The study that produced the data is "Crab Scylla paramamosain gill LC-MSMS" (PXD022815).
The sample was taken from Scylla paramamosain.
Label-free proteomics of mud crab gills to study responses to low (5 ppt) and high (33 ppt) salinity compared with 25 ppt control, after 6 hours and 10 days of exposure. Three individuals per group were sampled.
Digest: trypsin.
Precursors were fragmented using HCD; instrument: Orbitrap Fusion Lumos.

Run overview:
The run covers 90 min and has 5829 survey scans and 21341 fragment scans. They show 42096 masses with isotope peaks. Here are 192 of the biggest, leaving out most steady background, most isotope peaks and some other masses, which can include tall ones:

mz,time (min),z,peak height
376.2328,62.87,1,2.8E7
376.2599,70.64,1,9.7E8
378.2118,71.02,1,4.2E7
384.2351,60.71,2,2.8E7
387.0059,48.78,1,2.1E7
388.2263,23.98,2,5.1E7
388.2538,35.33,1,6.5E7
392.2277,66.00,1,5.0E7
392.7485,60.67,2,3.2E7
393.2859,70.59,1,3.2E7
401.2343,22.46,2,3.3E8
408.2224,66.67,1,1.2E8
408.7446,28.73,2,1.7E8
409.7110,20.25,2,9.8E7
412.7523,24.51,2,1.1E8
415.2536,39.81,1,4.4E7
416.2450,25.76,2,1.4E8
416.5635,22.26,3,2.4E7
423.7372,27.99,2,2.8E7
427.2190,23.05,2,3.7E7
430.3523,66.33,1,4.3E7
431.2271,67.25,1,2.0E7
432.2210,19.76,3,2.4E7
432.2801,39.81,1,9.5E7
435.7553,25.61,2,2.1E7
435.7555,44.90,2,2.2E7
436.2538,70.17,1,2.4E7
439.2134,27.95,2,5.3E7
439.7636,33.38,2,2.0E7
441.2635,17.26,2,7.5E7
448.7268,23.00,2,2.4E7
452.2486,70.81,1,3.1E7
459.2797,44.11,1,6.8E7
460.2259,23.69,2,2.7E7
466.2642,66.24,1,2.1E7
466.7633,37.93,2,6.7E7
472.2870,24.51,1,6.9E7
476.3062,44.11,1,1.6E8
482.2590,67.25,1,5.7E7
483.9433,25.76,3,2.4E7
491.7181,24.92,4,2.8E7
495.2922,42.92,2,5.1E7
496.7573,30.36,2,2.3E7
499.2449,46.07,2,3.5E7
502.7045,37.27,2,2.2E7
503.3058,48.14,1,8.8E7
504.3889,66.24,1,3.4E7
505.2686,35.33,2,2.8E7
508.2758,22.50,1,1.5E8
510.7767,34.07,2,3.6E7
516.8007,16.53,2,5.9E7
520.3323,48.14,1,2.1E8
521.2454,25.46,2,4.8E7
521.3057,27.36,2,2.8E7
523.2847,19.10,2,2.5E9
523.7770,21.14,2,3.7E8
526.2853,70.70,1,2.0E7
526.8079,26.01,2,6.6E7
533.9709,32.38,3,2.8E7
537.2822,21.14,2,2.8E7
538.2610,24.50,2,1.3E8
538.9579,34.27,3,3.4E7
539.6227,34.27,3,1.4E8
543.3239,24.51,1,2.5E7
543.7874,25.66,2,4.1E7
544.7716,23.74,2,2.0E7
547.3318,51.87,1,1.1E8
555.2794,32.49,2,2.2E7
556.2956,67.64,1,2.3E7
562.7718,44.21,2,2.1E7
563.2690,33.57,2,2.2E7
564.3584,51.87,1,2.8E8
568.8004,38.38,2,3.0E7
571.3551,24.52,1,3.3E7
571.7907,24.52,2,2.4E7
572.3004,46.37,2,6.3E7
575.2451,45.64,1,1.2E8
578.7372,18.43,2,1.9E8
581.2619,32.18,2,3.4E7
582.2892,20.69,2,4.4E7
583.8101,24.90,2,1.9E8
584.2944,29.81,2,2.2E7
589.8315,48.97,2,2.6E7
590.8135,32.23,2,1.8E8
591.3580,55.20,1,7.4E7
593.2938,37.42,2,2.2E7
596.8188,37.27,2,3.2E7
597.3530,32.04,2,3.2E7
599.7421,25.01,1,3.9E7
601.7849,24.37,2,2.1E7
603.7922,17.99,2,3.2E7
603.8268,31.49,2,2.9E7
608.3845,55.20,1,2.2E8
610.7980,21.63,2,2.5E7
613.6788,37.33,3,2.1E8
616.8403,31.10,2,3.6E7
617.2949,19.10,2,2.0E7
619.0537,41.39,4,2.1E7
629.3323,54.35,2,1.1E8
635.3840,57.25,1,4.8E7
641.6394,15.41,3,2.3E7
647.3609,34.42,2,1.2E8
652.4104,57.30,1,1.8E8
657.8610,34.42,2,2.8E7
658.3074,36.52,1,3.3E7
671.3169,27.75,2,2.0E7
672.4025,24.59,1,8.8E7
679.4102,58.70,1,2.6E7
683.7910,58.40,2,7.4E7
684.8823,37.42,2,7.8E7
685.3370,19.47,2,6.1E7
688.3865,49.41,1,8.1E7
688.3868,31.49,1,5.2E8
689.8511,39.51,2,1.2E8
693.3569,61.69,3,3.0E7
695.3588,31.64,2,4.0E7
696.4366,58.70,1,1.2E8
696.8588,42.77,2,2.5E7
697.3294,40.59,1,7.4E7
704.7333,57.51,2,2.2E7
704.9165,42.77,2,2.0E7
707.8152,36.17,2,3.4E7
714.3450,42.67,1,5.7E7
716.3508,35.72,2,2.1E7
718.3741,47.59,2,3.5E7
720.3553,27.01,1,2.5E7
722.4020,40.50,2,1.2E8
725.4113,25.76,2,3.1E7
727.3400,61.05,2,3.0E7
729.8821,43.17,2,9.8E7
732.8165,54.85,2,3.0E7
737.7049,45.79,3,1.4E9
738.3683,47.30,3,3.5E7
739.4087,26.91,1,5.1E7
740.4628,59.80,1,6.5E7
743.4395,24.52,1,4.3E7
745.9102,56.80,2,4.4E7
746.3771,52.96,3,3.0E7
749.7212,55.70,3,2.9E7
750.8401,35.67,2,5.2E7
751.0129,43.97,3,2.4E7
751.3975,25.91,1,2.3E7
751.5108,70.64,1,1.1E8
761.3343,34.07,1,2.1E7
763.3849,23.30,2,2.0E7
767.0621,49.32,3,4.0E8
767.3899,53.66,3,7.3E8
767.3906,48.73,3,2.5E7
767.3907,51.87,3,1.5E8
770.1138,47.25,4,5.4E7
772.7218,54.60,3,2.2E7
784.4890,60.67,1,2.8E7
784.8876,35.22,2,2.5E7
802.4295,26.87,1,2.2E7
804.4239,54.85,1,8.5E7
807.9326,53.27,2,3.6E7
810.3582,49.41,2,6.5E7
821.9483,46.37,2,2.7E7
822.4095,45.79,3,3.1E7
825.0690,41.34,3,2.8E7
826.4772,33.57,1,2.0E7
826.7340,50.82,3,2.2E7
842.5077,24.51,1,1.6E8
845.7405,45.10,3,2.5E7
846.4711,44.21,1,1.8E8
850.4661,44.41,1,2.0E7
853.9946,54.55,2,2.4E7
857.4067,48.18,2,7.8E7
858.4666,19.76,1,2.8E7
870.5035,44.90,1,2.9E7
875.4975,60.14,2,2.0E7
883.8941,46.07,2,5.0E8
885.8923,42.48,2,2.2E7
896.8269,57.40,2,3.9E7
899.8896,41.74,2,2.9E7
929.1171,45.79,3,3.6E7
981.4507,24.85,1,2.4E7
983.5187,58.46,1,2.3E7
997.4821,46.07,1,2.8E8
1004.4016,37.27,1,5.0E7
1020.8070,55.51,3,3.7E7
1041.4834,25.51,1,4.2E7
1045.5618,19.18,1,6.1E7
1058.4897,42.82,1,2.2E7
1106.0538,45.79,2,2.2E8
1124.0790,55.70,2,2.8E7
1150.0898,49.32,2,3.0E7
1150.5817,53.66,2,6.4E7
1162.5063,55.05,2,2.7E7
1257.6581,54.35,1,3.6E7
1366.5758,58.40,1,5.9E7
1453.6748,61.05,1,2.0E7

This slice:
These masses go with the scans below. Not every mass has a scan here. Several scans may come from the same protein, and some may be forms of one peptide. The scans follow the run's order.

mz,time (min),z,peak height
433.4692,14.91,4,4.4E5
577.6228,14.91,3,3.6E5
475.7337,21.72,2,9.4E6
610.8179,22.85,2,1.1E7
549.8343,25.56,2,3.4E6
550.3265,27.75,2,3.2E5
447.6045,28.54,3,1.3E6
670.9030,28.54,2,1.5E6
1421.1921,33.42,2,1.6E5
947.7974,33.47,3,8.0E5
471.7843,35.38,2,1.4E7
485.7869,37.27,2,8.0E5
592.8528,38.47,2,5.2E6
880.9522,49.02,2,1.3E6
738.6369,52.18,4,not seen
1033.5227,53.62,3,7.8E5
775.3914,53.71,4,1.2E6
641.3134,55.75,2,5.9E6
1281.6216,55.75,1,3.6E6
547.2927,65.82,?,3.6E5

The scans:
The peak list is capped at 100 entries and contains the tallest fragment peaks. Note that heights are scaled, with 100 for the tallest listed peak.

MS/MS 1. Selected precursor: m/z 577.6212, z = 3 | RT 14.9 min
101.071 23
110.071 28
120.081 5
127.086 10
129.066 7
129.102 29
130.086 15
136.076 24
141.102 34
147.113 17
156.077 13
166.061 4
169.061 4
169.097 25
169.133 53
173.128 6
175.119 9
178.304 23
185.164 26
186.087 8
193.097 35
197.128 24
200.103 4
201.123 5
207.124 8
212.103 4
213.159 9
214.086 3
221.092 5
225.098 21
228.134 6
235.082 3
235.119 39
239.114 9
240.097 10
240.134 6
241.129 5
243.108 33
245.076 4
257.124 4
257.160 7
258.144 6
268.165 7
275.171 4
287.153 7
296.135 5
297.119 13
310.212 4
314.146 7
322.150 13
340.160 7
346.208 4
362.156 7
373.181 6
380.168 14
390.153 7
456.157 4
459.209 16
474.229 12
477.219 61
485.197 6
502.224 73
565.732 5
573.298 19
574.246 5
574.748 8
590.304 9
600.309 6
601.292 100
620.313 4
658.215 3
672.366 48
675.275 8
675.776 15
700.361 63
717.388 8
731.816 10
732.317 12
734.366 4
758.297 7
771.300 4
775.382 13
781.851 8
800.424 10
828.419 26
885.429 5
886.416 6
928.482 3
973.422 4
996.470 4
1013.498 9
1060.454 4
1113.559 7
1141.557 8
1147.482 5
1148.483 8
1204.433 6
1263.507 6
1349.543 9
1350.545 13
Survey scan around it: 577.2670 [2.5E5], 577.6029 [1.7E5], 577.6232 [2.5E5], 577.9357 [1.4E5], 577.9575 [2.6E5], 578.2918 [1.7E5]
Interpreted peaks: y1 = 156.077; y2 = 243.108; y3 = 380.168; y4 = 477.219; y4^2+ = 239.114; y5 = 590.304; y7 = 775.382; b3 = 373.181; b4 = 502.224; b5 = 601.292; b6 = 700.361; b7 = 828.419; b9 = 1013.498; b10 = 1141.557; y2-H2O = 225.098; y3-H2O = 362.156; y4-H2O = 459.209; y8-H2O = 885.429; y8-NH3 = 886.416; b2-NH3 = 241.129; b4-NH3 = 485.197; b9-NH3 = 996.470; a4 = 474.229; a5 = 573.298; a6 = 672.366; a7 = 800.424; a10 = 1113.559; internal QQG = 314.146; internal PHS = 322.150; Q immonium = 101.071; H immonium = 110.071
Rank 1: TRDEVVQQGQLPHSH
Probability correct: 99%
Other candidates: none found
Protein: Rhodanese domain-containing protein (O3P69_019062, A0AAW0T782)

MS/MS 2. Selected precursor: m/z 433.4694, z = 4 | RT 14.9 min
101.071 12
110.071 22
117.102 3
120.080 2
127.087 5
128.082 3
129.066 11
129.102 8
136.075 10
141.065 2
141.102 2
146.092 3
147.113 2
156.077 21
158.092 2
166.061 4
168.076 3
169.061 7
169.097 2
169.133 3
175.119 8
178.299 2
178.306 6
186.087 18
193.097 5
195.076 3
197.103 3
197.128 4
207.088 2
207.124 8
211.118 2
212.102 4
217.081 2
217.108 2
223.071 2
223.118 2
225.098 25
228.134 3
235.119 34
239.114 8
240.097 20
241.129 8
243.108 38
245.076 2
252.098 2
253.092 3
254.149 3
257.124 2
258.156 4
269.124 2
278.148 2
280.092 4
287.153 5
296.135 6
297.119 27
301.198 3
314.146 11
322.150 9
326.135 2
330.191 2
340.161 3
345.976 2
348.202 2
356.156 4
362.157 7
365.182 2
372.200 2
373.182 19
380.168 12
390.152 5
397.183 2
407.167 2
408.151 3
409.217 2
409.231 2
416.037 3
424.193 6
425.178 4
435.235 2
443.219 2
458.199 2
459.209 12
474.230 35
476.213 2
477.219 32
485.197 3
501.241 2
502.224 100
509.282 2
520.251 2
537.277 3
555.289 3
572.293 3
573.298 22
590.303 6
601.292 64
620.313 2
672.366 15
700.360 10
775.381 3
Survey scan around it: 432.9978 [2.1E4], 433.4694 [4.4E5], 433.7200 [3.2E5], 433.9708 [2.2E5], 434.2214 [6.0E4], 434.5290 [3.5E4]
The same neutral mass as scan 1, at another charge and at about the same time. Shared peaks include scan 1's b6, y1, y2, y3, y4, y4^2+, y5 and y7.
Interpreted peaks: y1 = 156.077; y2 = 243.108; y3 = 380.168; y4 = 477.219; y4^2+ = 239.114; y5 = 590.303; y7 = 775.381; b2 = 258.156; b3 = 373.182; b4 = 502.224; b5 = 601.292; b6 = 700.360; y2-H2O = 225.098; y3-H2O = 362.157; y4-H2O = 459.209; y5-H2O = 572.293; y8-H2O^2+ = 443.219; b2-NH3 = 241.129; b3-NH3 = 356.156; b4-NH3 = 485.197; a4 = 474.230; a5 = 573.298; a6 = 672.366; internal QG-CO = 158.092; internal QG = 186.087; internal PH-CO = 207.124; internal DE-CO = 217.081; internal VQ = 228.134; internal PH = 235.119; internal DE = 245.076; internal QQ = 257.124; internal QQG = 314.146; internal PHS = 322.150; internal LPH = 348.202; internal LPHS = 435.235; Q immonium = 101.071; H immonium = 110.071
Rank 1: TRDEVVQQGQLPHSH
Probability correct: 99%
Other candidates: none found
Protein: Rhodanese domain-containing protein (O3P69_019062, A0AAW0T782)

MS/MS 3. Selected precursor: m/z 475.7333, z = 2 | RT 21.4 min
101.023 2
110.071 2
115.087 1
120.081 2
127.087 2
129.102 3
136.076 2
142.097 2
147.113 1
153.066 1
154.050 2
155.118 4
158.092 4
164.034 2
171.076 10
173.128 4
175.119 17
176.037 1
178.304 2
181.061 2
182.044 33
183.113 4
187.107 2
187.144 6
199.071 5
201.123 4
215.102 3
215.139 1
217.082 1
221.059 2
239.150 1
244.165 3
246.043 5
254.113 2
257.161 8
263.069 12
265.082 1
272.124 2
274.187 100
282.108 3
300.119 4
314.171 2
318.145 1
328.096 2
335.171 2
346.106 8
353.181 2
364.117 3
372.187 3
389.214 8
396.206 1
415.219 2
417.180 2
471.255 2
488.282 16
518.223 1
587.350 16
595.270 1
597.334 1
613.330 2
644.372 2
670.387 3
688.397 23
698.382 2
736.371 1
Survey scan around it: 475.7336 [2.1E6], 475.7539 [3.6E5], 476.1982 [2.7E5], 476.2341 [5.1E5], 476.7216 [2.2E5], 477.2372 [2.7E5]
Interpreted peaks: y1 = 175.119; y2 = 274.187; y3 = 389.214; y4 = 488.282; y5 = 587.350; y6 = 688.397; b2 = 263.069; b3 = 364.117; y1-NH3 = 158.092; y2-NH3 = 257.161; y3-NH3 = 372.187; y4-NH3 = 471.255; y6-H2O = 670.387; b2-CH4SO = 199.071; b3-CH4SO = 300.119; b3-H2O = 346.106; internal TV-CO = 173.128; internal TV-H2O = 183.113; internal VD-CO = 187.107; internal TV = 201.123; internal VD = 215.102; internal VVD = 314.171; internal TVVD = 415.219
Rank 1: DM(ox)TVVDVR
Probability correct: 98%
Other candidates: none found
Protein: Rhodanese domain-containing protein (O3P69_019062, A0AAW0T782)

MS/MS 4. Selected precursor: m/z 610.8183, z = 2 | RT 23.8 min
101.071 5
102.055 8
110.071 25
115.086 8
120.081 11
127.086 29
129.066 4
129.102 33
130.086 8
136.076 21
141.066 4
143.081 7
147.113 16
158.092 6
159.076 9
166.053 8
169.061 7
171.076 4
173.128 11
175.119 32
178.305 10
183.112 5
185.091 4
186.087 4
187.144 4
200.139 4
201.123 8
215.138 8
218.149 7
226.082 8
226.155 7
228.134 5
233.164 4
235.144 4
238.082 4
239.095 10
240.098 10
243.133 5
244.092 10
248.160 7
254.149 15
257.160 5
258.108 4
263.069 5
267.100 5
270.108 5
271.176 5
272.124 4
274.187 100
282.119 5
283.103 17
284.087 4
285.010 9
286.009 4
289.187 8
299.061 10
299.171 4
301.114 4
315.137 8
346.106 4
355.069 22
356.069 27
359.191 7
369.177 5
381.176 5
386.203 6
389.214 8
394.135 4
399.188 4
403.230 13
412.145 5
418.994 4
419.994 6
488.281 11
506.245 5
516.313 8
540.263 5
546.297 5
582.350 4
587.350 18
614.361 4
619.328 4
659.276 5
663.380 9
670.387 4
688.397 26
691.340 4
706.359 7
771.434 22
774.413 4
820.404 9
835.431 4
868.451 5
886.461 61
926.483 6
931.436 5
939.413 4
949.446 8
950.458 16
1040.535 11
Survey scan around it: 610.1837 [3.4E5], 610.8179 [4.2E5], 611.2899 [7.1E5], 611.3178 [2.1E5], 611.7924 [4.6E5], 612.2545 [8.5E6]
Relative to scan 3, this peptide measures about 270.17 Da heavier. Shared peaks include scan 3's y1, y2, y3, y4, y5 and y6.
Interpreted peaks: y1 = 175.119; y2 = 274.187; y3 = 389.214; y4 = 488.281; y5 = 587.350; y6 = 688.397; y7 = 835.431; y8 = 950.458; b2 = 271.176; b3 = 386.203; y1-NH3 = 158.092; y2-NH3 = 257.160; y6-H2O = 670.387; y7-CH4SO = 771.434; y8-CH4SO = 886.461; b2-NH3 = 254.149; b3-NH3 = 369.177
Rank 1: VK(carb)DM(ox)TVVDVR
Probability correct: 70%
Other candidates: (carb)-VKDM(ox)TVVDVR - 20%
The doubt is over which residue is modified.
Protein: Rhodanese domain-containing protein (O3P69_019062, A0AAW0T782)

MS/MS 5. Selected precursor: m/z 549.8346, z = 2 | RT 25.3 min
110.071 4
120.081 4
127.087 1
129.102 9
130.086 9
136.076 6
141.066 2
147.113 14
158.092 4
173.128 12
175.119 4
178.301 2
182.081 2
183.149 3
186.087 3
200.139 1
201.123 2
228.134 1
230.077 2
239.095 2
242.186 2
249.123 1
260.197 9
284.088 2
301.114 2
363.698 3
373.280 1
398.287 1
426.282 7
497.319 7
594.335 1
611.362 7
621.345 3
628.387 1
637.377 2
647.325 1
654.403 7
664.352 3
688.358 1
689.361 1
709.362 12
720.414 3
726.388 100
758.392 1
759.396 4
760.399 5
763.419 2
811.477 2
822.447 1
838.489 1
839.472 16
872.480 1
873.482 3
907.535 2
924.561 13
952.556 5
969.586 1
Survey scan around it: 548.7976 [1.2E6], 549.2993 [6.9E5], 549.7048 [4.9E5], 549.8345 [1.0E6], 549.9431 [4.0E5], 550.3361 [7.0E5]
Interpreted peaks: y1 = 147.113; y2 = 260.197; y3 = 373.280; b4 = 426.282; b5 = 497.319; b6 = 611.362; b7 = 726.388; b7^2+ = 363.698; b8 = 839.472; b9 = 952.556; y1-H2O = 129.102; y1-NH3 = 130.086; y2-H2O = 242.186; b6-NH3 = 594.335; b7-NH3 = 709.362; b8-NH3 = 822.447; a4 = 398.287; a8 = 811.477; a9 = 924.561; internal AN-CO = 158.092; internal AN = 186.087; internal ND = 230.077; internal AND = 301.114
Rank 1: RVGIANDILK
Probability correct: 99%
Other candidates: none found
Protein: Rhodanese domain-containing protein (O3P69_019062, A0AAW0T782)

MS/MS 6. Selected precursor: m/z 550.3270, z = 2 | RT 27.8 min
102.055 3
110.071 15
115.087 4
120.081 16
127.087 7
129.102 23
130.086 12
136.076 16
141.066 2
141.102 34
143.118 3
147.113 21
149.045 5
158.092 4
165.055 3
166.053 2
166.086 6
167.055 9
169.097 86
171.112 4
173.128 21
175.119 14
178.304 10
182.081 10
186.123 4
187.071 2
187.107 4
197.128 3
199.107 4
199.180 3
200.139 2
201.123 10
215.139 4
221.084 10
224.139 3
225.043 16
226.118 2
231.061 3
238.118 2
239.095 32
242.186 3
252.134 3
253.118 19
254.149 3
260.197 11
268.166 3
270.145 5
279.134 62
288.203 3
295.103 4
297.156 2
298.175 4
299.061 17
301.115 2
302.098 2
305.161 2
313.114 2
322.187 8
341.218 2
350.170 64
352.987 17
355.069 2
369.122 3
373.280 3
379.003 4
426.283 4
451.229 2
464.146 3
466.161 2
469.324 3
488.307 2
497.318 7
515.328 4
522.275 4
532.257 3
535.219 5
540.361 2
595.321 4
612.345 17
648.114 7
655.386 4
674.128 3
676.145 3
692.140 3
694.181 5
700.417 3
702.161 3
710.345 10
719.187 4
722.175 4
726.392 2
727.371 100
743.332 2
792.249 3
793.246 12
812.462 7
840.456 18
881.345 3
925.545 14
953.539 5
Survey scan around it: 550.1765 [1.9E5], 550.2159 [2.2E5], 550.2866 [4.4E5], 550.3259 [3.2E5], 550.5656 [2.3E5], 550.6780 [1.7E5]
Relative to scan 5, this peptide measures about 0.98 Da heavier. Recurring here: scan 5's b4, b5, y1, y2 and y3. Shifted by that mass: that scan's b6 to 612.345, b7 to 727.371, b8 to 840.456, b9 to 953.539.
Interpreted peaks: y1 = 147.113; y2 = 260.197; y3 = 373.280; y4 = 488.307; b4 = 426.283; b5 = 497.318; b6 = 612.345; b7 = 727.371; b8 = 840.456; b9 = 953.539; y1-H2O = 129.102; y1-NH3 = 130.086; y2-H2O = 242.186; b6-NH3 = 595.321; b7-NH3 = 710.345; a5 = 469.324; a8 = 812.462; a9 = 925.545; internal AN(deam)D = 302.098; internal VGIA = 341.218
Rank 1: RVGIAN(deam)DILK
Probability correct: 99%
Other candidates: none found
Protein: Rhodanese domain-containing protein (O3P69_019062, A0AAW0T782)

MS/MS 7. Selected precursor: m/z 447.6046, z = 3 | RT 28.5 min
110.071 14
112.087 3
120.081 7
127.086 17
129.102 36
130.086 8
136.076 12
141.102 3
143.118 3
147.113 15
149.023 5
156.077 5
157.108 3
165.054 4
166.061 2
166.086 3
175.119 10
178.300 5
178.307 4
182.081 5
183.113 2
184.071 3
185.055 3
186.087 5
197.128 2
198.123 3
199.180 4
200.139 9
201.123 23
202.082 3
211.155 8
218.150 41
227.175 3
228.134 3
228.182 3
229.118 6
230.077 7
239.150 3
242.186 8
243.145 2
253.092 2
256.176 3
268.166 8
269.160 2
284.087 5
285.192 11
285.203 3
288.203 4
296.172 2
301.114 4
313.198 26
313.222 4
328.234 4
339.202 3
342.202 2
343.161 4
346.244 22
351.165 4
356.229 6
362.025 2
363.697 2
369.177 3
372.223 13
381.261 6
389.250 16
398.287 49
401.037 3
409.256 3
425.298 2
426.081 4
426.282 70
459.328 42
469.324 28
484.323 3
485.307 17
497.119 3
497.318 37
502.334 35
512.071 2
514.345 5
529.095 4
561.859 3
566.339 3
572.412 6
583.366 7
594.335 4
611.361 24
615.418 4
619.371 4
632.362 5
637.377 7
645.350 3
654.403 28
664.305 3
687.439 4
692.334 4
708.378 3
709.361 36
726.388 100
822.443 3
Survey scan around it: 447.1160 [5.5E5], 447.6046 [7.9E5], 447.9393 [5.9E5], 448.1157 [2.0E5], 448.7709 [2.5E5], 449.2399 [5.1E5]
Against scan 5, the neutral mass is about 242.14 Da heavier. The peaks in common include scan 5's b4, b5, b6, b7, b7^2+ and y1. Moved by the same mass: scan 5's y2 to 502.334 (y4 here), y3 to 615.418 (y5 here).
Interpreted peaks: y1 = 147.113; y2 = 218.150; y3 = 389.250; y4 = 502.334; y5 = 615.418; b2 = 256.176; b3 = 313.198; b4 = 426.282; b5 = 497.318; b6 = 611.361; b7 = 726.388; b7^2+ = 363.697; y1-H2O = 129.102; y1-NH3 = 130.086; y2-H2O = 200.139; y2-NH3 = 201.123; y3-NH3 = 372.223; y4-H2O = 484.323; y4-NH3 = 485.307; b2-NH3 = 239.150; b2-NH3^2+ = 120.081; b3-NH3 = 296.172; b4-NH3 = 409.256; b6-NH3 = 594.335; b7-H2O = 708.378; b7-NH3 = 709.361; b8-NH3 = 822.443; a2 = 228.182; a3 = 285.203; a4 = 398.287; a5 = 469.324; a6 = 583.366; internal AN = 186.087; internal IL-CO = 199.180; internal ND-CO = 202.082; internal IL = 227.175; internal DI = 229.118; internal ND = 230.077; internal K(carb)A = 243.145; internal LK(carb) = 285.192; internal AND = 301.114; internal DIL = 342.202; internal NDI = 343.161; internal LK(carb)A = 356.229; R-NH3 immonium = 112.087
Rank 1: RVGIANDILK(carb)AK
Probability correct: 90%
Other candidates: none found
Protein: Rhodanese domain-containing protein (O3P69_019062, A0AAW0T782)

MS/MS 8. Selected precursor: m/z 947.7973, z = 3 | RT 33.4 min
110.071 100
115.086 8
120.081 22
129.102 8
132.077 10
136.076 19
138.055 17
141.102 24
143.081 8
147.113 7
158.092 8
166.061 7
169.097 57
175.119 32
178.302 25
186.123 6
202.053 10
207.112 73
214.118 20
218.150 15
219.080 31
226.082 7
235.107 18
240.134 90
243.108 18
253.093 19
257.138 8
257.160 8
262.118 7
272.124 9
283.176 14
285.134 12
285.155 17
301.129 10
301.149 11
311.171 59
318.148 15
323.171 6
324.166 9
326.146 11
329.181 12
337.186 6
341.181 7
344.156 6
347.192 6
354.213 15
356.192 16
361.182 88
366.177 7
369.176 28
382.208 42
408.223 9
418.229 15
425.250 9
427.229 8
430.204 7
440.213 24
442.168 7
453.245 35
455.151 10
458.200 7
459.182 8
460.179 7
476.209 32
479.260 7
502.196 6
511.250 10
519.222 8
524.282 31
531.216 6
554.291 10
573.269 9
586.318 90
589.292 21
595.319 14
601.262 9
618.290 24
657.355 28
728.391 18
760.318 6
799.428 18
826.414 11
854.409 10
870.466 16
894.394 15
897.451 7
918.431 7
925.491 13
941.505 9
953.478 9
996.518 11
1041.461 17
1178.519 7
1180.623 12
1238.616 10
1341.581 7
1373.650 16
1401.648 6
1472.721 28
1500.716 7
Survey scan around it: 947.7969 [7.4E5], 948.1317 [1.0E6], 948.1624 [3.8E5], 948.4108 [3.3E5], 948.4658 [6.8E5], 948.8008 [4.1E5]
Interpreted peaks: y1 = 147.113; y2 = 218.150; y3 = 347.192; y4 = 418.229; y6 = 586.318; y7 = 657.355; y7^2+ = 329.181; y8 = 728.391; y9 = 799.428; y10 = 870.466; y11 = 941.505; y14 = 1180.623; b2 = 219.080; b3 = 318.148; b5 = 519.222; b6 = 618.290; b10 = 918.431; y1-H2O = 129.102; y25-H2O^2+ = 953.478; b4-CH4SO = 341.181; b5-NH3 = 502.196; b6-CH4SO = 554.291; b6-NH3 = 601.262; internal AAA = 214.118; internal AAP = 240.134; internal GGGA = 243.108; internal AAE = 272.124; internal AAAA = 285.155; internal VSN = 301.149; internal AAAP = 311.171; internal PAAE = 369.176; internal PAAAA = 382.208; internal PAAEA = 440.213; internal PAAAAA = 453.245
Rank 1: AM(ox)VSNVGSGVSSGGGGGAAAAPAAAAAAAPAAEAK
Probability correct: 90%
Other candidates: none found
Protein: Large ribosomal subunit protein P1 (O3P69_014811, A0AAW0TY79)

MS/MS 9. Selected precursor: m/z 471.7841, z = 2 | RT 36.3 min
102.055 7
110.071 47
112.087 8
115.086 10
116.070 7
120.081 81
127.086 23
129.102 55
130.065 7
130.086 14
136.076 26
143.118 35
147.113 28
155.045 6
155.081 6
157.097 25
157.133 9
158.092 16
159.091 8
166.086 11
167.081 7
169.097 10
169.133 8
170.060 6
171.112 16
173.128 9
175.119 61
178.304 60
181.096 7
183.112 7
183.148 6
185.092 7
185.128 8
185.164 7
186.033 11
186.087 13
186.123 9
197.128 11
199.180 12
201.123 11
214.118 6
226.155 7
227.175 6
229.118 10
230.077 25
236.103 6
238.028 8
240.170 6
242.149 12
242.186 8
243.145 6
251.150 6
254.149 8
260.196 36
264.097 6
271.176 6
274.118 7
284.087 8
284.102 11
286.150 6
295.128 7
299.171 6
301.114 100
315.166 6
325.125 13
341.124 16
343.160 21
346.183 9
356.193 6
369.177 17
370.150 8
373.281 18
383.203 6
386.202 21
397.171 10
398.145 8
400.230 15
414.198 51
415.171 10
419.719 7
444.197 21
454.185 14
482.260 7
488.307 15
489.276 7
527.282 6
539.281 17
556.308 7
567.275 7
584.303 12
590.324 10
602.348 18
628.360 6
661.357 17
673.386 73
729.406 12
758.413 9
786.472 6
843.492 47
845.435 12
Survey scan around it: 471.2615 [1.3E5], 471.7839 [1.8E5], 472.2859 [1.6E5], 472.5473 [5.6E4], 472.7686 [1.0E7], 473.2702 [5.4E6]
Compared with scan 5, the neutral mass is about 156.10 Da lighter. Recurring here: scan 5's y1, y2 and y3.
Interpreted peaks: y1 = 147.113; y2 = 260.196; y3 = 373.281; y4 = 488.307; y5 = 602.348; y6 = 673.386; y7 = 786.472; y8 = 843.492; b2 = 157.097; y1-NH3 = 130.086; a2 = 129.102; a3 = 242.186; internal GIA = 242.149; internal IAN = 299.171; internal AND = 301.114; internal NDI = 343.160; internal GIAN = 356.193; internal IAND = 414.198
Rank 1: VGIANDILK
Probability correct: 99%
Other candidates: none found
Protein: Rhodanese domain-containing protein (O3P69_019062, A0AAW0T782)

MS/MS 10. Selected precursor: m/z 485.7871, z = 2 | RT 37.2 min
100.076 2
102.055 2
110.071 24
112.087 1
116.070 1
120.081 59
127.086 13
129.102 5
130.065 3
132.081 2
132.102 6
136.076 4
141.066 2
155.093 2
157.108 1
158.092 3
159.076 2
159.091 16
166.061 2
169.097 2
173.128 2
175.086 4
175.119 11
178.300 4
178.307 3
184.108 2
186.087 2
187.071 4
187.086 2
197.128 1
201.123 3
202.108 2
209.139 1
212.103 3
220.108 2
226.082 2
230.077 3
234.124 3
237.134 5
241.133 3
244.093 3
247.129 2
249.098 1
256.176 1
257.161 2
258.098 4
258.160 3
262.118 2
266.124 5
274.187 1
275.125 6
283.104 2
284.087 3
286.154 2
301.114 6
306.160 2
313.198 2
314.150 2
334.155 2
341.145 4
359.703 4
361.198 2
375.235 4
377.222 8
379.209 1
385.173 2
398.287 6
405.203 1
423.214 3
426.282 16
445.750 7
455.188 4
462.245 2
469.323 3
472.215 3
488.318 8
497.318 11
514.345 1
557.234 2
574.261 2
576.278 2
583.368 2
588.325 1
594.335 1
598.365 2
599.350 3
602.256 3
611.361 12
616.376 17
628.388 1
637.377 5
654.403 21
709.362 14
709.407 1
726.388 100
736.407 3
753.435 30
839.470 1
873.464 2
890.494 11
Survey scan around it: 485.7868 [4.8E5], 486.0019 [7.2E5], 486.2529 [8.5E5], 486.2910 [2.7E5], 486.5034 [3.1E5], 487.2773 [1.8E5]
Against scan 5, this peptide measures about 128.10 Da lighter. Recurring here: scan 5's b4, b5, b6, b7 and b8. Moved by the same mass: that scan's y2 to 132.102 (y1 here).
Interpreted peaks: y1 = 132.102; b2 = 256.176; b3 = 313.198; b4 = 426.282; b5 = 497.318; b6 = 611.361; b7 = 726.388; b8 = 839.470; b6-NH3 = 594.335; b7-NH3 = 709.362; a4 = 398.287; a5 = 469.323; a6 = 583.368; internal AND = 301.114; R-NH3 immonium = 112.087
Rank 1: RVGIANDIL
Probability correct: 99%
Other candidates: none found
Protein: Rhodanese domain-containing protein (O3P69_019062, A0AAW0T782)

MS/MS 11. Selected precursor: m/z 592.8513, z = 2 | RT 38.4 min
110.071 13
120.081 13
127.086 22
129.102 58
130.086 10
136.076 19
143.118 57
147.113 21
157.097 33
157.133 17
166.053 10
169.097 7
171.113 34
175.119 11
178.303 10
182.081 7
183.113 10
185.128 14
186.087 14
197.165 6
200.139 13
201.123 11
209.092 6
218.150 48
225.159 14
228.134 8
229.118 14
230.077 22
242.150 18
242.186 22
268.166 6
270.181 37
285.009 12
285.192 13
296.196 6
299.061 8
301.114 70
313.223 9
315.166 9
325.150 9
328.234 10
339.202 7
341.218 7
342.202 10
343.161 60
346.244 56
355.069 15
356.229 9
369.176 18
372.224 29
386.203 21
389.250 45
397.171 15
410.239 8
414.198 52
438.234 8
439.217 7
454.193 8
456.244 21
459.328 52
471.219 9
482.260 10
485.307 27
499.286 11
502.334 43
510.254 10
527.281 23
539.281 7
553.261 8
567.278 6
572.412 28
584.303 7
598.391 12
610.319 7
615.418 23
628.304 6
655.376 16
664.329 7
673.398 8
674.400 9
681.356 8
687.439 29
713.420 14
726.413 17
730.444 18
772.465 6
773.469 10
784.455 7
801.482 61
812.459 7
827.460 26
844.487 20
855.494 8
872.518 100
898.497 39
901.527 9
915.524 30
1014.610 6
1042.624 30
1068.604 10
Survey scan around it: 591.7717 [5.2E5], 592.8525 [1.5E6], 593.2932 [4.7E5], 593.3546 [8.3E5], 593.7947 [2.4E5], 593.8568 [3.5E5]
Relative to scan 7, the neutral mass is about 156.10 Da lighter. Shared peaks include scan 7's y1, y2, y3, y4 and y5. Shifted by that mass: scan 7's b3 to 157.097 (b2 here), b4 to 270.181 (b3 here), b5 to 341.218 (b4 here).
Interpreted peaks: y1 = 147.113; y2 = 218.150; y3 = 389.250; y4 = 502.334; y5 = 615.418; y6 = 730.444; y7 = 844.487; y8 = 915.524; b2 = 157.097; b3 = 270.181; b4 = 341.218; y1-NH3 = 130.086; y2-H2O = 200.139; y2-NH3 = 201.123; y3-NH3 = 372.224; y4-NH3 = 485.307; y5-NH3 = 598.391; y6-NH3 = 713.420; y7-NH3 = 827.460; y8-NH3 = 898.497; y10-NH3 = 1068.604; b5-NH3 = 438.234; b6-NH3 = 553.261; a2 = 129.102; a3 = 242.186; a4 = 313.223; internal GIA = 242.150; internal AND = 301.114; internal DIL = 342.202; internal NDI = 343.161; internal LK(carb)A = 356.229; internal IAND = 414.198; internal NDIL = 456.244
Rank 1: VGIANDILK(carb)AK
Probability correct: 90%
Other candidates: none found
Protein: Rhodanese domain-containing protein (O3P69_019062, A0AAW0T782)

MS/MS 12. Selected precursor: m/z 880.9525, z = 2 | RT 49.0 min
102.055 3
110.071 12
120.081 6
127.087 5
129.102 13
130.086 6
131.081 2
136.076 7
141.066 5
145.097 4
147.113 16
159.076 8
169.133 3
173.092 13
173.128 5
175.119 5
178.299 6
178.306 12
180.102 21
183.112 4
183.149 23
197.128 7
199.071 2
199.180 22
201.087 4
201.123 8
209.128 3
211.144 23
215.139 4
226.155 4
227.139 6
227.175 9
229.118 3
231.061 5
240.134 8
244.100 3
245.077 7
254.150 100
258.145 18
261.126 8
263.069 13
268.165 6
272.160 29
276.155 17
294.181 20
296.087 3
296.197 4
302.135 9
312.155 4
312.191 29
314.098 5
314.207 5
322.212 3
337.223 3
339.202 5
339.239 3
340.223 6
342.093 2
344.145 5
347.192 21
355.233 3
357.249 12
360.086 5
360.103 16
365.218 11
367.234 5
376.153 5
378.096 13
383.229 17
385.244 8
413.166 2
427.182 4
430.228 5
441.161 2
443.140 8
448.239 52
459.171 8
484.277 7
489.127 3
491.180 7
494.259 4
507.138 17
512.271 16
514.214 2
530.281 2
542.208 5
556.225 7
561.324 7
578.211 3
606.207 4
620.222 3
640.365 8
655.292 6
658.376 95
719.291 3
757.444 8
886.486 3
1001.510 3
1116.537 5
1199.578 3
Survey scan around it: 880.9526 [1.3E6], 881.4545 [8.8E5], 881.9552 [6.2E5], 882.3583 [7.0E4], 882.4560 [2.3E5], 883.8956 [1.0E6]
Interpreted peaks: y1 = 147.113; y2 = 276.155; y3 = 347.192; y4 = 448.239; y5 = 561.324; y6 = 658.376; y7 = 757.444; y8 = 886.486; y9 = 1001.510; y10 = 1116.537; b2 = 159.076; b3 = 272.160; b4 = 385.244; y1-H2O = 129.102; y1-NH3 = 130.086; y2-H2O = 258.145; y4-H2O = 430.228; y6-H2O = 640.365; y11-CH4SO = 1199.578; b2-H2O = 141.066; b3-H2O = 254.150; b4-H2O = 367.234; a2 = 131.081; a4 = 357.249; internal TA-CO = 145.097; internal VP-CO = 169.133; internal TA = 173.092; internal SL-CO = 173.128; internal SL-H2O = 183.112; internal PI-CO = 183.149; internal VP = 197.128; internal LI-CO = 199.180; internal AE = 201.087; internal SL = 201.123; internal PI = 211.144; internal IT = 215.139; internal LI = 227.175; internal EV = 229.118; internal DD = 231.061; internal DE = 245.077; internal LM(ox) = 261.126; internal M(ox)D = 263.069; internal PIT-H2O = 294.181; internal SLI-H2O = 296.197; internal TAE = 302.135; internal PIT = 312.191; internal SLI = 314.207; internal DDE-H2O = 342.093; internal DEV = 344.145; internal DDE = 360.103; internal LM(ox)D = 376.153; internal M(ox)DD = 378.096; internal PITA = 383.229; internal DDEV = 459.171; internal LM(ox)DD = 491.180; internal M(ox)DDE = 507.138; internal PITAE = 512.271; E immonium = 102.055
Rank 1: ASLILM(ox)DDEVPITAEK
Probability correct: 99%
Other candidates: none found
Protein: Large ribosomal subunit protein P1 (O3P69_014811, A0AAW0TY79)

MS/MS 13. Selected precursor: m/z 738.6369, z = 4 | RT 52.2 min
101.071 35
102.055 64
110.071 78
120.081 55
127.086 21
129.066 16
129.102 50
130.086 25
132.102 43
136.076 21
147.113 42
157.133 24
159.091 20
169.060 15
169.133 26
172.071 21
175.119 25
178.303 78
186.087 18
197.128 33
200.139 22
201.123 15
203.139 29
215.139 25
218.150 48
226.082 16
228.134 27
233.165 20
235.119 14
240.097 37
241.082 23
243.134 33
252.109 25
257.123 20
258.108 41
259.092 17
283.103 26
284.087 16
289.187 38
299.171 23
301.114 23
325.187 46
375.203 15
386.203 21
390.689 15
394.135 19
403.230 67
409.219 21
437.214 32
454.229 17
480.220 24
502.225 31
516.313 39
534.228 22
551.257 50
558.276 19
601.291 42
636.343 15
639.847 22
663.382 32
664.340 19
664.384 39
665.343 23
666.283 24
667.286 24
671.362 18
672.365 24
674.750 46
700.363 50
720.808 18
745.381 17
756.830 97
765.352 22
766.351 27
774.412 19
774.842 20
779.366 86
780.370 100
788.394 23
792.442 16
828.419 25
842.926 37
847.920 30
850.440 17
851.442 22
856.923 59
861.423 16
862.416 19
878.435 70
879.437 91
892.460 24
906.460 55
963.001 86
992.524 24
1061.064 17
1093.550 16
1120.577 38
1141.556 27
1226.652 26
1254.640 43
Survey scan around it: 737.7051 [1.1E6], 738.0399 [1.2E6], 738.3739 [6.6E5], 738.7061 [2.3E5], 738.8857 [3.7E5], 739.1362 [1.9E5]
Compared with scan 2, this peptide measures about 1220.67 Da heavier. The peaks in common include scan 2's b4, b5 and b6.
Interpreted peaks: y1 = 132.102; y2 = 203.139; b4 = 502.225; b5 = 601.291; b6 = 700.363; b7 = 828.419; b10 = 1141.556; b11 = 1254.640; b14^2+ = 788.394; b15^2+ = 856.923; b16^2+ = 906.460; b17^2+ = 963.001; b19^2+ = 1061.064; b15-H2O^2+ = 847.920; a6 = 672.365; a11 = 1226.652; Q immonium = 101.071; E immonium = 102.055; H immonium = 110.071
Rank 1: TRDEVVQQGQLPHSHVLPVQELEEAL
Probability correct: 99%
Other candidates: none found
Protein: Rhodanese domain-containing protein (O3P69_019062, A0AAW0T782)

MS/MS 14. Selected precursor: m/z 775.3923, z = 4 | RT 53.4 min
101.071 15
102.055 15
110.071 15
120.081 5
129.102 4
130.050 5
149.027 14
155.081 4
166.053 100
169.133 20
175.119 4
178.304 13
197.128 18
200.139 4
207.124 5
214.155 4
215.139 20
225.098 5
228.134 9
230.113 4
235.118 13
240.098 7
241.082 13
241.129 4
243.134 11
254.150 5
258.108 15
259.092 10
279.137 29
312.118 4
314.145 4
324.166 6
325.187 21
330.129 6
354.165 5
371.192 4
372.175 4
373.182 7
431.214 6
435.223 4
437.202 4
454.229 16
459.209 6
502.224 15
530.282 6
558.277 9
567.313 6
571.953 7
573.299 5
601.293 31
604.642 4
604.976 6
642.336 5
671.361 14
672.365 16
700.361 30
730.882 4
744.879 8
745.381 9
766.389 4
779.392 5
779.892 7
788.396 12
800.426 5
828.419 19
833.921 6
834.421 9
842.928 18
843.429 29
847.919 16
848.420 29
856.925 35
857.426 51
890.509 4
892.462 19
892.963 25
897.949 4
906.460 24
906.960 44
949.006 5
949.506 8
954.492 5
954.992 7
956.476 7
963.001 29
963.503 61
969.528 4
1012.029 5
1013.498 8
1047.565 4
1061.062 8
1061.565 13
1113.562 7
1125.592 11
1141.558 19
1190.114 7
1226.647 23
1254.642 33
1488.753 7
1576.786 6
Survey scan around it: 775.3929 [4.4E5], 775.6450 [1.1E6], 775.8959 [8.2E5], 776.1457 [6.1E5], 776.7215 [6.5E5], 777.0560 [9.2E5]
Against scan 13, this peptide measures about 147.02 Da heavier. Recurring here: scan 13's b7, b10, b11, b14^2+, b15^2+, b16^2+, b17^2+ and b19^2+.
Interpreted peaks: y1 = 166.053; y2 = 279.137; b3 = 373.182; b4 = 502.224; b5 = 601.293; b6 = 700.361; b7 = 828.419; b8 = 956.476; b9 = 1013.498; b10 = 1141.558; b11 = 1254.642; b13 = 1488.753; b13^2+ = 744.879; b14^2+ = 788.396; b15^2+ = 856.925; b16^2+ = 906.460; b16^3+ = 604.642; b17^2+ = 963.001; b17^3+ = 642.336; b19^2+ = 1061.062; y2-CH4SO = 215.139; b2-NH3 = 241.129; b14-H2O^2+ = 779.392; b15-H2O^2+ = 847.919; b16-NH3^2+ = 897.949; b17-NH3^2+ = 954.492; a5 = 573.299; a6 = 672.365; a7 = 800.426; a10 = 1113.562; a11 = 1226.647; internal EEA-H2O = 312.118; internal QQG = 314.145; internal SHV = 324.166; internal PVQ = 325.187; internal EEA = 330.129; internal ELE-H2O = 354.165; internal QEL = 371.192; internal ELE = 372.175; internal PVQE = 454.229; internal PHSH = 459.209; internal PHSHV = 558.277; internal PVQEL = 567.313; internal PHSHVL = 671.361; Q immonium = 101.071; E immonium = 102.055; H immonium = 110.071; b16^3+ isotope = 604.976; b13^2+ isotope = 745.381; b14-H2O^2+ isotope = 779.892; b15-H2O^2+ isotope = 848.420; b15^2+ isotope = 857.426; b16^2+ isotope = 906.960; b17-NH3^2+ isotope = 954.992; b17^2+ isotope = 963.503; b19^2+ isotope = 1061.565
Rank 1: TRDEVVQQGQLPHSHVLPVQELEEALM(ox)
Probability correct: 99%
Other candidates: none found
Protein: Rhodanese domain-containing protein (O3P69_019062, A0AAW0T782)

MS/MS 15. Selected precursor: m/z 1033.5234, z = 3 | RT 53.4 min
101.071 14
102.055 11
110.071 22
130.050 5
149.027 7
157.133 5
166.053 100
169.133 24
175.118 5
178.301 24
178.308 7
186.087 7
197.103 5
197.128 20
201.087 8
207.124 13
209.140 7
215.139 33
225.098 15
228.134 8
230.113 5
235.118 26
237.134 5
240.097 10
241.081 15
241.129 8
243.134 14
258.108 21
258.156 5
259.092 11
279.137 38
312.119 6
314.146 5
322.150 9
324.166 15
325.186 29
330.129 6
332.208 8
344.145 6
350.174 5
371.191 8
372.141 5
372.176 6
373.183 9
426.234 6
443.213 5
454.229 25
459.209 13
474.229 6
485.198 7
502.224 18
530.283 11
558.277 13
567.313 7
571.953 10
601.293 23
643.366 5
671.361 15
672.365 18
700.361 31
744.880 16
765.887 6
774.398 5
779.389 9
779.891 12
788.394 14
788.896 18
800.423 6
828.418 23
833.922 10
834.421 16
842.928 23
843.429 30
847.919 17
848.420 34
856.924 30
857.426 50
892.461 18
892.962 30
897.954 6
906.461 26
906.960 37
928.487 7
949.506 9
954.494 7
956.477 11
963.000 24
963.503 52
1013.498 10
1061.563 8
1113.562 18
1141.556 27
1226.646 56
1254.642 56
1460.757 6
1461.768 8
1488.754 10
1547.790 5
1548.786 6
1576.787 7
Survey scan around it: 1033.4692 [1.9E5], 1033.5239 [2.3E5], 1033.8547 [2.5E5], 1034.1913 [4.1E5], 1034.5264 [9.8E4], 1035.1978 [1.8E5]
Same neutral mass as scan 14, in a different charge state and at about the same time. Recurring here: scan 14's b13, b13^2+, b14^2+, b15^2+, b16^2+, b17^2+, y1 and y2.
Interpreted peaks: y1 = 166.053; y2 = 279.137; y3 = 350.174; b2 = 258.156; b3 = 373.183; b4 = 502.224; b5 = 601.293; b6 = 700.361; b7 = 828.418; b8 = 956.477; b9 = 1013.498; b10 = 1141.556; b11 = 1254.642; b13 = 1488.754; b13^2+ = 744.880; b14^2+ = 788.394; b15^2+ = 856.924; b16^2+ = 906.461; b17^2+ = 963.000; y2-CH4SO = 215.139; b2-NH3 = 241.129; b4-NH3 = 485.198; b14-H2O^2+ = 779.389; b15-H2O^2+ = 847.919; b16-NH3^2+ = 897.954; b17-NH3^2+ = 954.494; a4 = 474.229; a6 = 672.365; a7 = 800.423; a8 = 928.487; a10 = 1113.562; a11 = 1226.646; a13 = 1460.757; internal EEA-H2O = 312.119; internal QQG = 314.146; internal PHS = 322.150; internal SHV = 324.166; internal PVQ = 325.186; internal EEA = 330.129; internal DEV = 344.145; internal QEL = 371.191; internal ELE = 372.176; internal DEVV = 443.213; internal PVQE = 454.229; internal PHSH = 459.209; internal PHSHV = 558.277; internal PVQEL = 567.313; internal PHSHVL = 671.361; Q immonium = 101.071; E immonium = 102.055; H immonium = 110.071; b14-H2O^2+ isotope = 779.891; b14^2+ isotope = 788.896; b15-H2O^2+ isotope = 848.420; b15^2+ isotope = 857.426; b16^2+ isotope = 906.960; b17^2+ isotope = 963.503; a13 isotope = 1461.768
Rank 1: TRDEVVQQGQLPHSHVLPVQELEEALM(ox)
Probability correct: 99%
Other candidates: none found
Protein: Rhodanese domain-containing protein (O3P69_019062, A0AAW0T782)

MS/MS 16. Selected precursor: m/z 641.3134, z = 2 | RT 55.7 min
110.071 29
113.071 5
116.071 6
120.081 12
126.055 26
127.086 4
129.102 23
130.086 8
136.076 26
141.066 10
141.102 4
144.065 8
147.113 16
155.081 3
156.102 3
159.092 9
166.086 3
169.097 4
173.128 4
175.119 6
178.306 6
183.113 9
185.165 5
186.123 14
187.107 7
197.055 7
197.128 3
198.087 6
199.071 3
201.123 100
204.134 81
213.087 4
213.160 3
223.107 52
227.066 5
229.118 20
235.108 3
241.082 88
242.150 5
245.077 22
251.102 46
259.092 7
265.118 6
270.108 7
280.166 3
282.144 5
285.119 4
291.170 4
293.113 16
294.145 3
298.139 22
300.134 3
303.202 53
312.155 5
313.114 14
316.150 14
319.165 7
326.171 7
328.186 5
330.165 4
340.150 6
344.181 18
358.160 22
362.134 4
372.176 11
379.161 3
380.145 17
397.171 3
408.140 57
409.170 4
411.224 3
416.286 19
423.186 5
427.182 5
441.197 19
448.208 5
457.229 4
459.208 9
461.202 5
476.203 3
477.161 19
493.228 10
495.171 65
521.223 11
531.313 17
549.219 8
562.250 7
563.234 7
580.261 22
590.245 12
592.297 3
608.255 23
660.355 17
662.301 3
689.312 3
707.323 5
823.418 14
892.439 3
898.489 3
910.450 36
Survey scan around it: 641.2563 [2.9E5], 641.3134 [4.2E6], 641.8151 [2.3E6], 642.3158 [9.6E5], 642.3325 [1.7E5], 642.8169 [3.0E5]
Interpreted peaks: y1 = 147.113; y2 = 204.134; y3 = 303.202; y4 = 416.286; y5 = 531.313; y6 = 660.355; y7 = 823.418; y8 = 910.450; b1 = 144.065; b2 = 259.092; b3 = 372.176; b4 = 459.208; y1-H2O = 129.102; y1-NH3 = 130.086; y2-H2O = 186.123; y2-NH3 = 187.107; y8-H2O = 892.439; b2-H2O = 241.082; b4-H2O = 441.197; a1 = 116.071; a3 = 344.181; internal DIS-H2O = 298.139; internal DIS = 316.150; internal DLV = 328.186; internal EDL-H2O = 340.150; internal EDL = 358.160; internal SYE-H2O = 362.134; internal SYE = 380.145; internal YED = 408.140; internal EDLV = 457.229; internal ISYE = 493.228; internal SYED = 495.171; internal YEDL = 521.223; Y immonium = 136.076
Rank 1: (ac)-TDISYEDLVGK
Probability correct: 99%
Other candidates: none found
Protein: Rhodanese domain-containing protein (O3P69_019062, A0AAW0T782)

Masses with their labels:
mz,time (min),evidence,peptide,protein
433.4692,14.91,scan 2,TRDEVVQQGQLPHSH,Rhodanese domain-containing protein (A0AAW0T782)
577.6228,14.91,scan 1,TRDEVVQQGQLPHSH,Rhodanese domain-containing protein (A0AAW0T782)
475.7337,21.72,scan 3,DM(ox)TVVDVR,Rhodanese domain-containing protein (A0AAW0T782)
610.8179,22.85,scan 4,VK(carb)DM(ox)TVVDVR (site uncertain),Rhodanese domain-containing protein (A0AAW0T782)
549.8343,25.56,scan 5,RVGIANDILK,Rhodanese domain-containing protein (A0AAW0T782)
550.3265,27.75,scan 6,RVGIAN(deam)DILK,Rhodanese domain-containing protein (A0AAW0T782)
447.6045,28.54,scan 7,RVGIANDILK(carb)AK,Rhodanese domain-containing protein (A0AAW0T782)
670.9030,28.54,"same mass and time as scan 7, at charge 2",RVGIANDILK(carb)AK,Rhodanese domain-containing protein (A0AAW0T782)
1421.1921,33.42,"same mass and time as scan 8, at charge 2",AM(ox)VSNVGSGVSSGGGGGAAAAPAAAAAAAPAAEAK,Large ribosomal subunit protein P1 (A0AAW0TY79)
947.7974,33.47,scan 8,AM(ox)VSNVGSGVSSGGGGGAAAAPAAAAAAAPAAEAK,Large ribosomal subunit protein P1 (A0AAW0TY79)
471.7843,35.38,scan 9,VGIANDILK,Rhodanese domain-containing protein (A0AAW0T782)
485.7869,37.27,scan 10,RVGIANDIL,Rhodanese domain-containing protein (A0AAW0T782)
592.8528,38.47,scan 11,VGIANDILK(carb)AK,Rhodanese domain-containing protein (A0AAW0T782)
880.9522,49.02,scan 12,ASLILM(ox)DDEVPITAEK,Large ribosomal subunit protein P1 (A0AAW0TY79)
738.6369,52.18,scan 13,TRDEVVQQGQLPHSHVLPVQELEEAL,Rhodanese domain-containing protein (A0AAW0T782)
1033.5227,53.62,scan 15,TRDEVVQQGQLPHSHVLPVQELEEALM(ox),Rhodanese domain-containing protein (A0AAW0T782)
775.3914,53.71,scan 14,TRDEVVQQGQLPHSHVLPVQELEEALM(ox),Rhodanese domain-containing protein (A0AAW0T782)
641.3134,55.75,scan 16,(ac)-TDISYEDLVGK,Rhodanese domain-containing protein (A0AAW0T782)
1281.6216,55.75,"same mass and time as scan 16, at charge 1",(ac)-TDISYEDLVGK,Rhodanese domain-containing protein (A0AAW0T782)
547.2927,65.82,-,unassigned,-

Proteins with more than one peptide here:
- Scans 1, 2, 3, 4, 5, 6, 7, 9, 10, 11, 13, 14, 15 and 16: 11 peptides of Rhodanese domain-containing protein (O3P69_019062, A0AAW0T782). These scans cover residues 2-49 and 80-91 of its 124 residues.
- Scans 8 and 12: 2 peptides of Large ribosomal subunit protein P1 (O3P69_014811, A0AAW0TY79). These scans cover residues 12-27 and 58-92 of its 112 residues.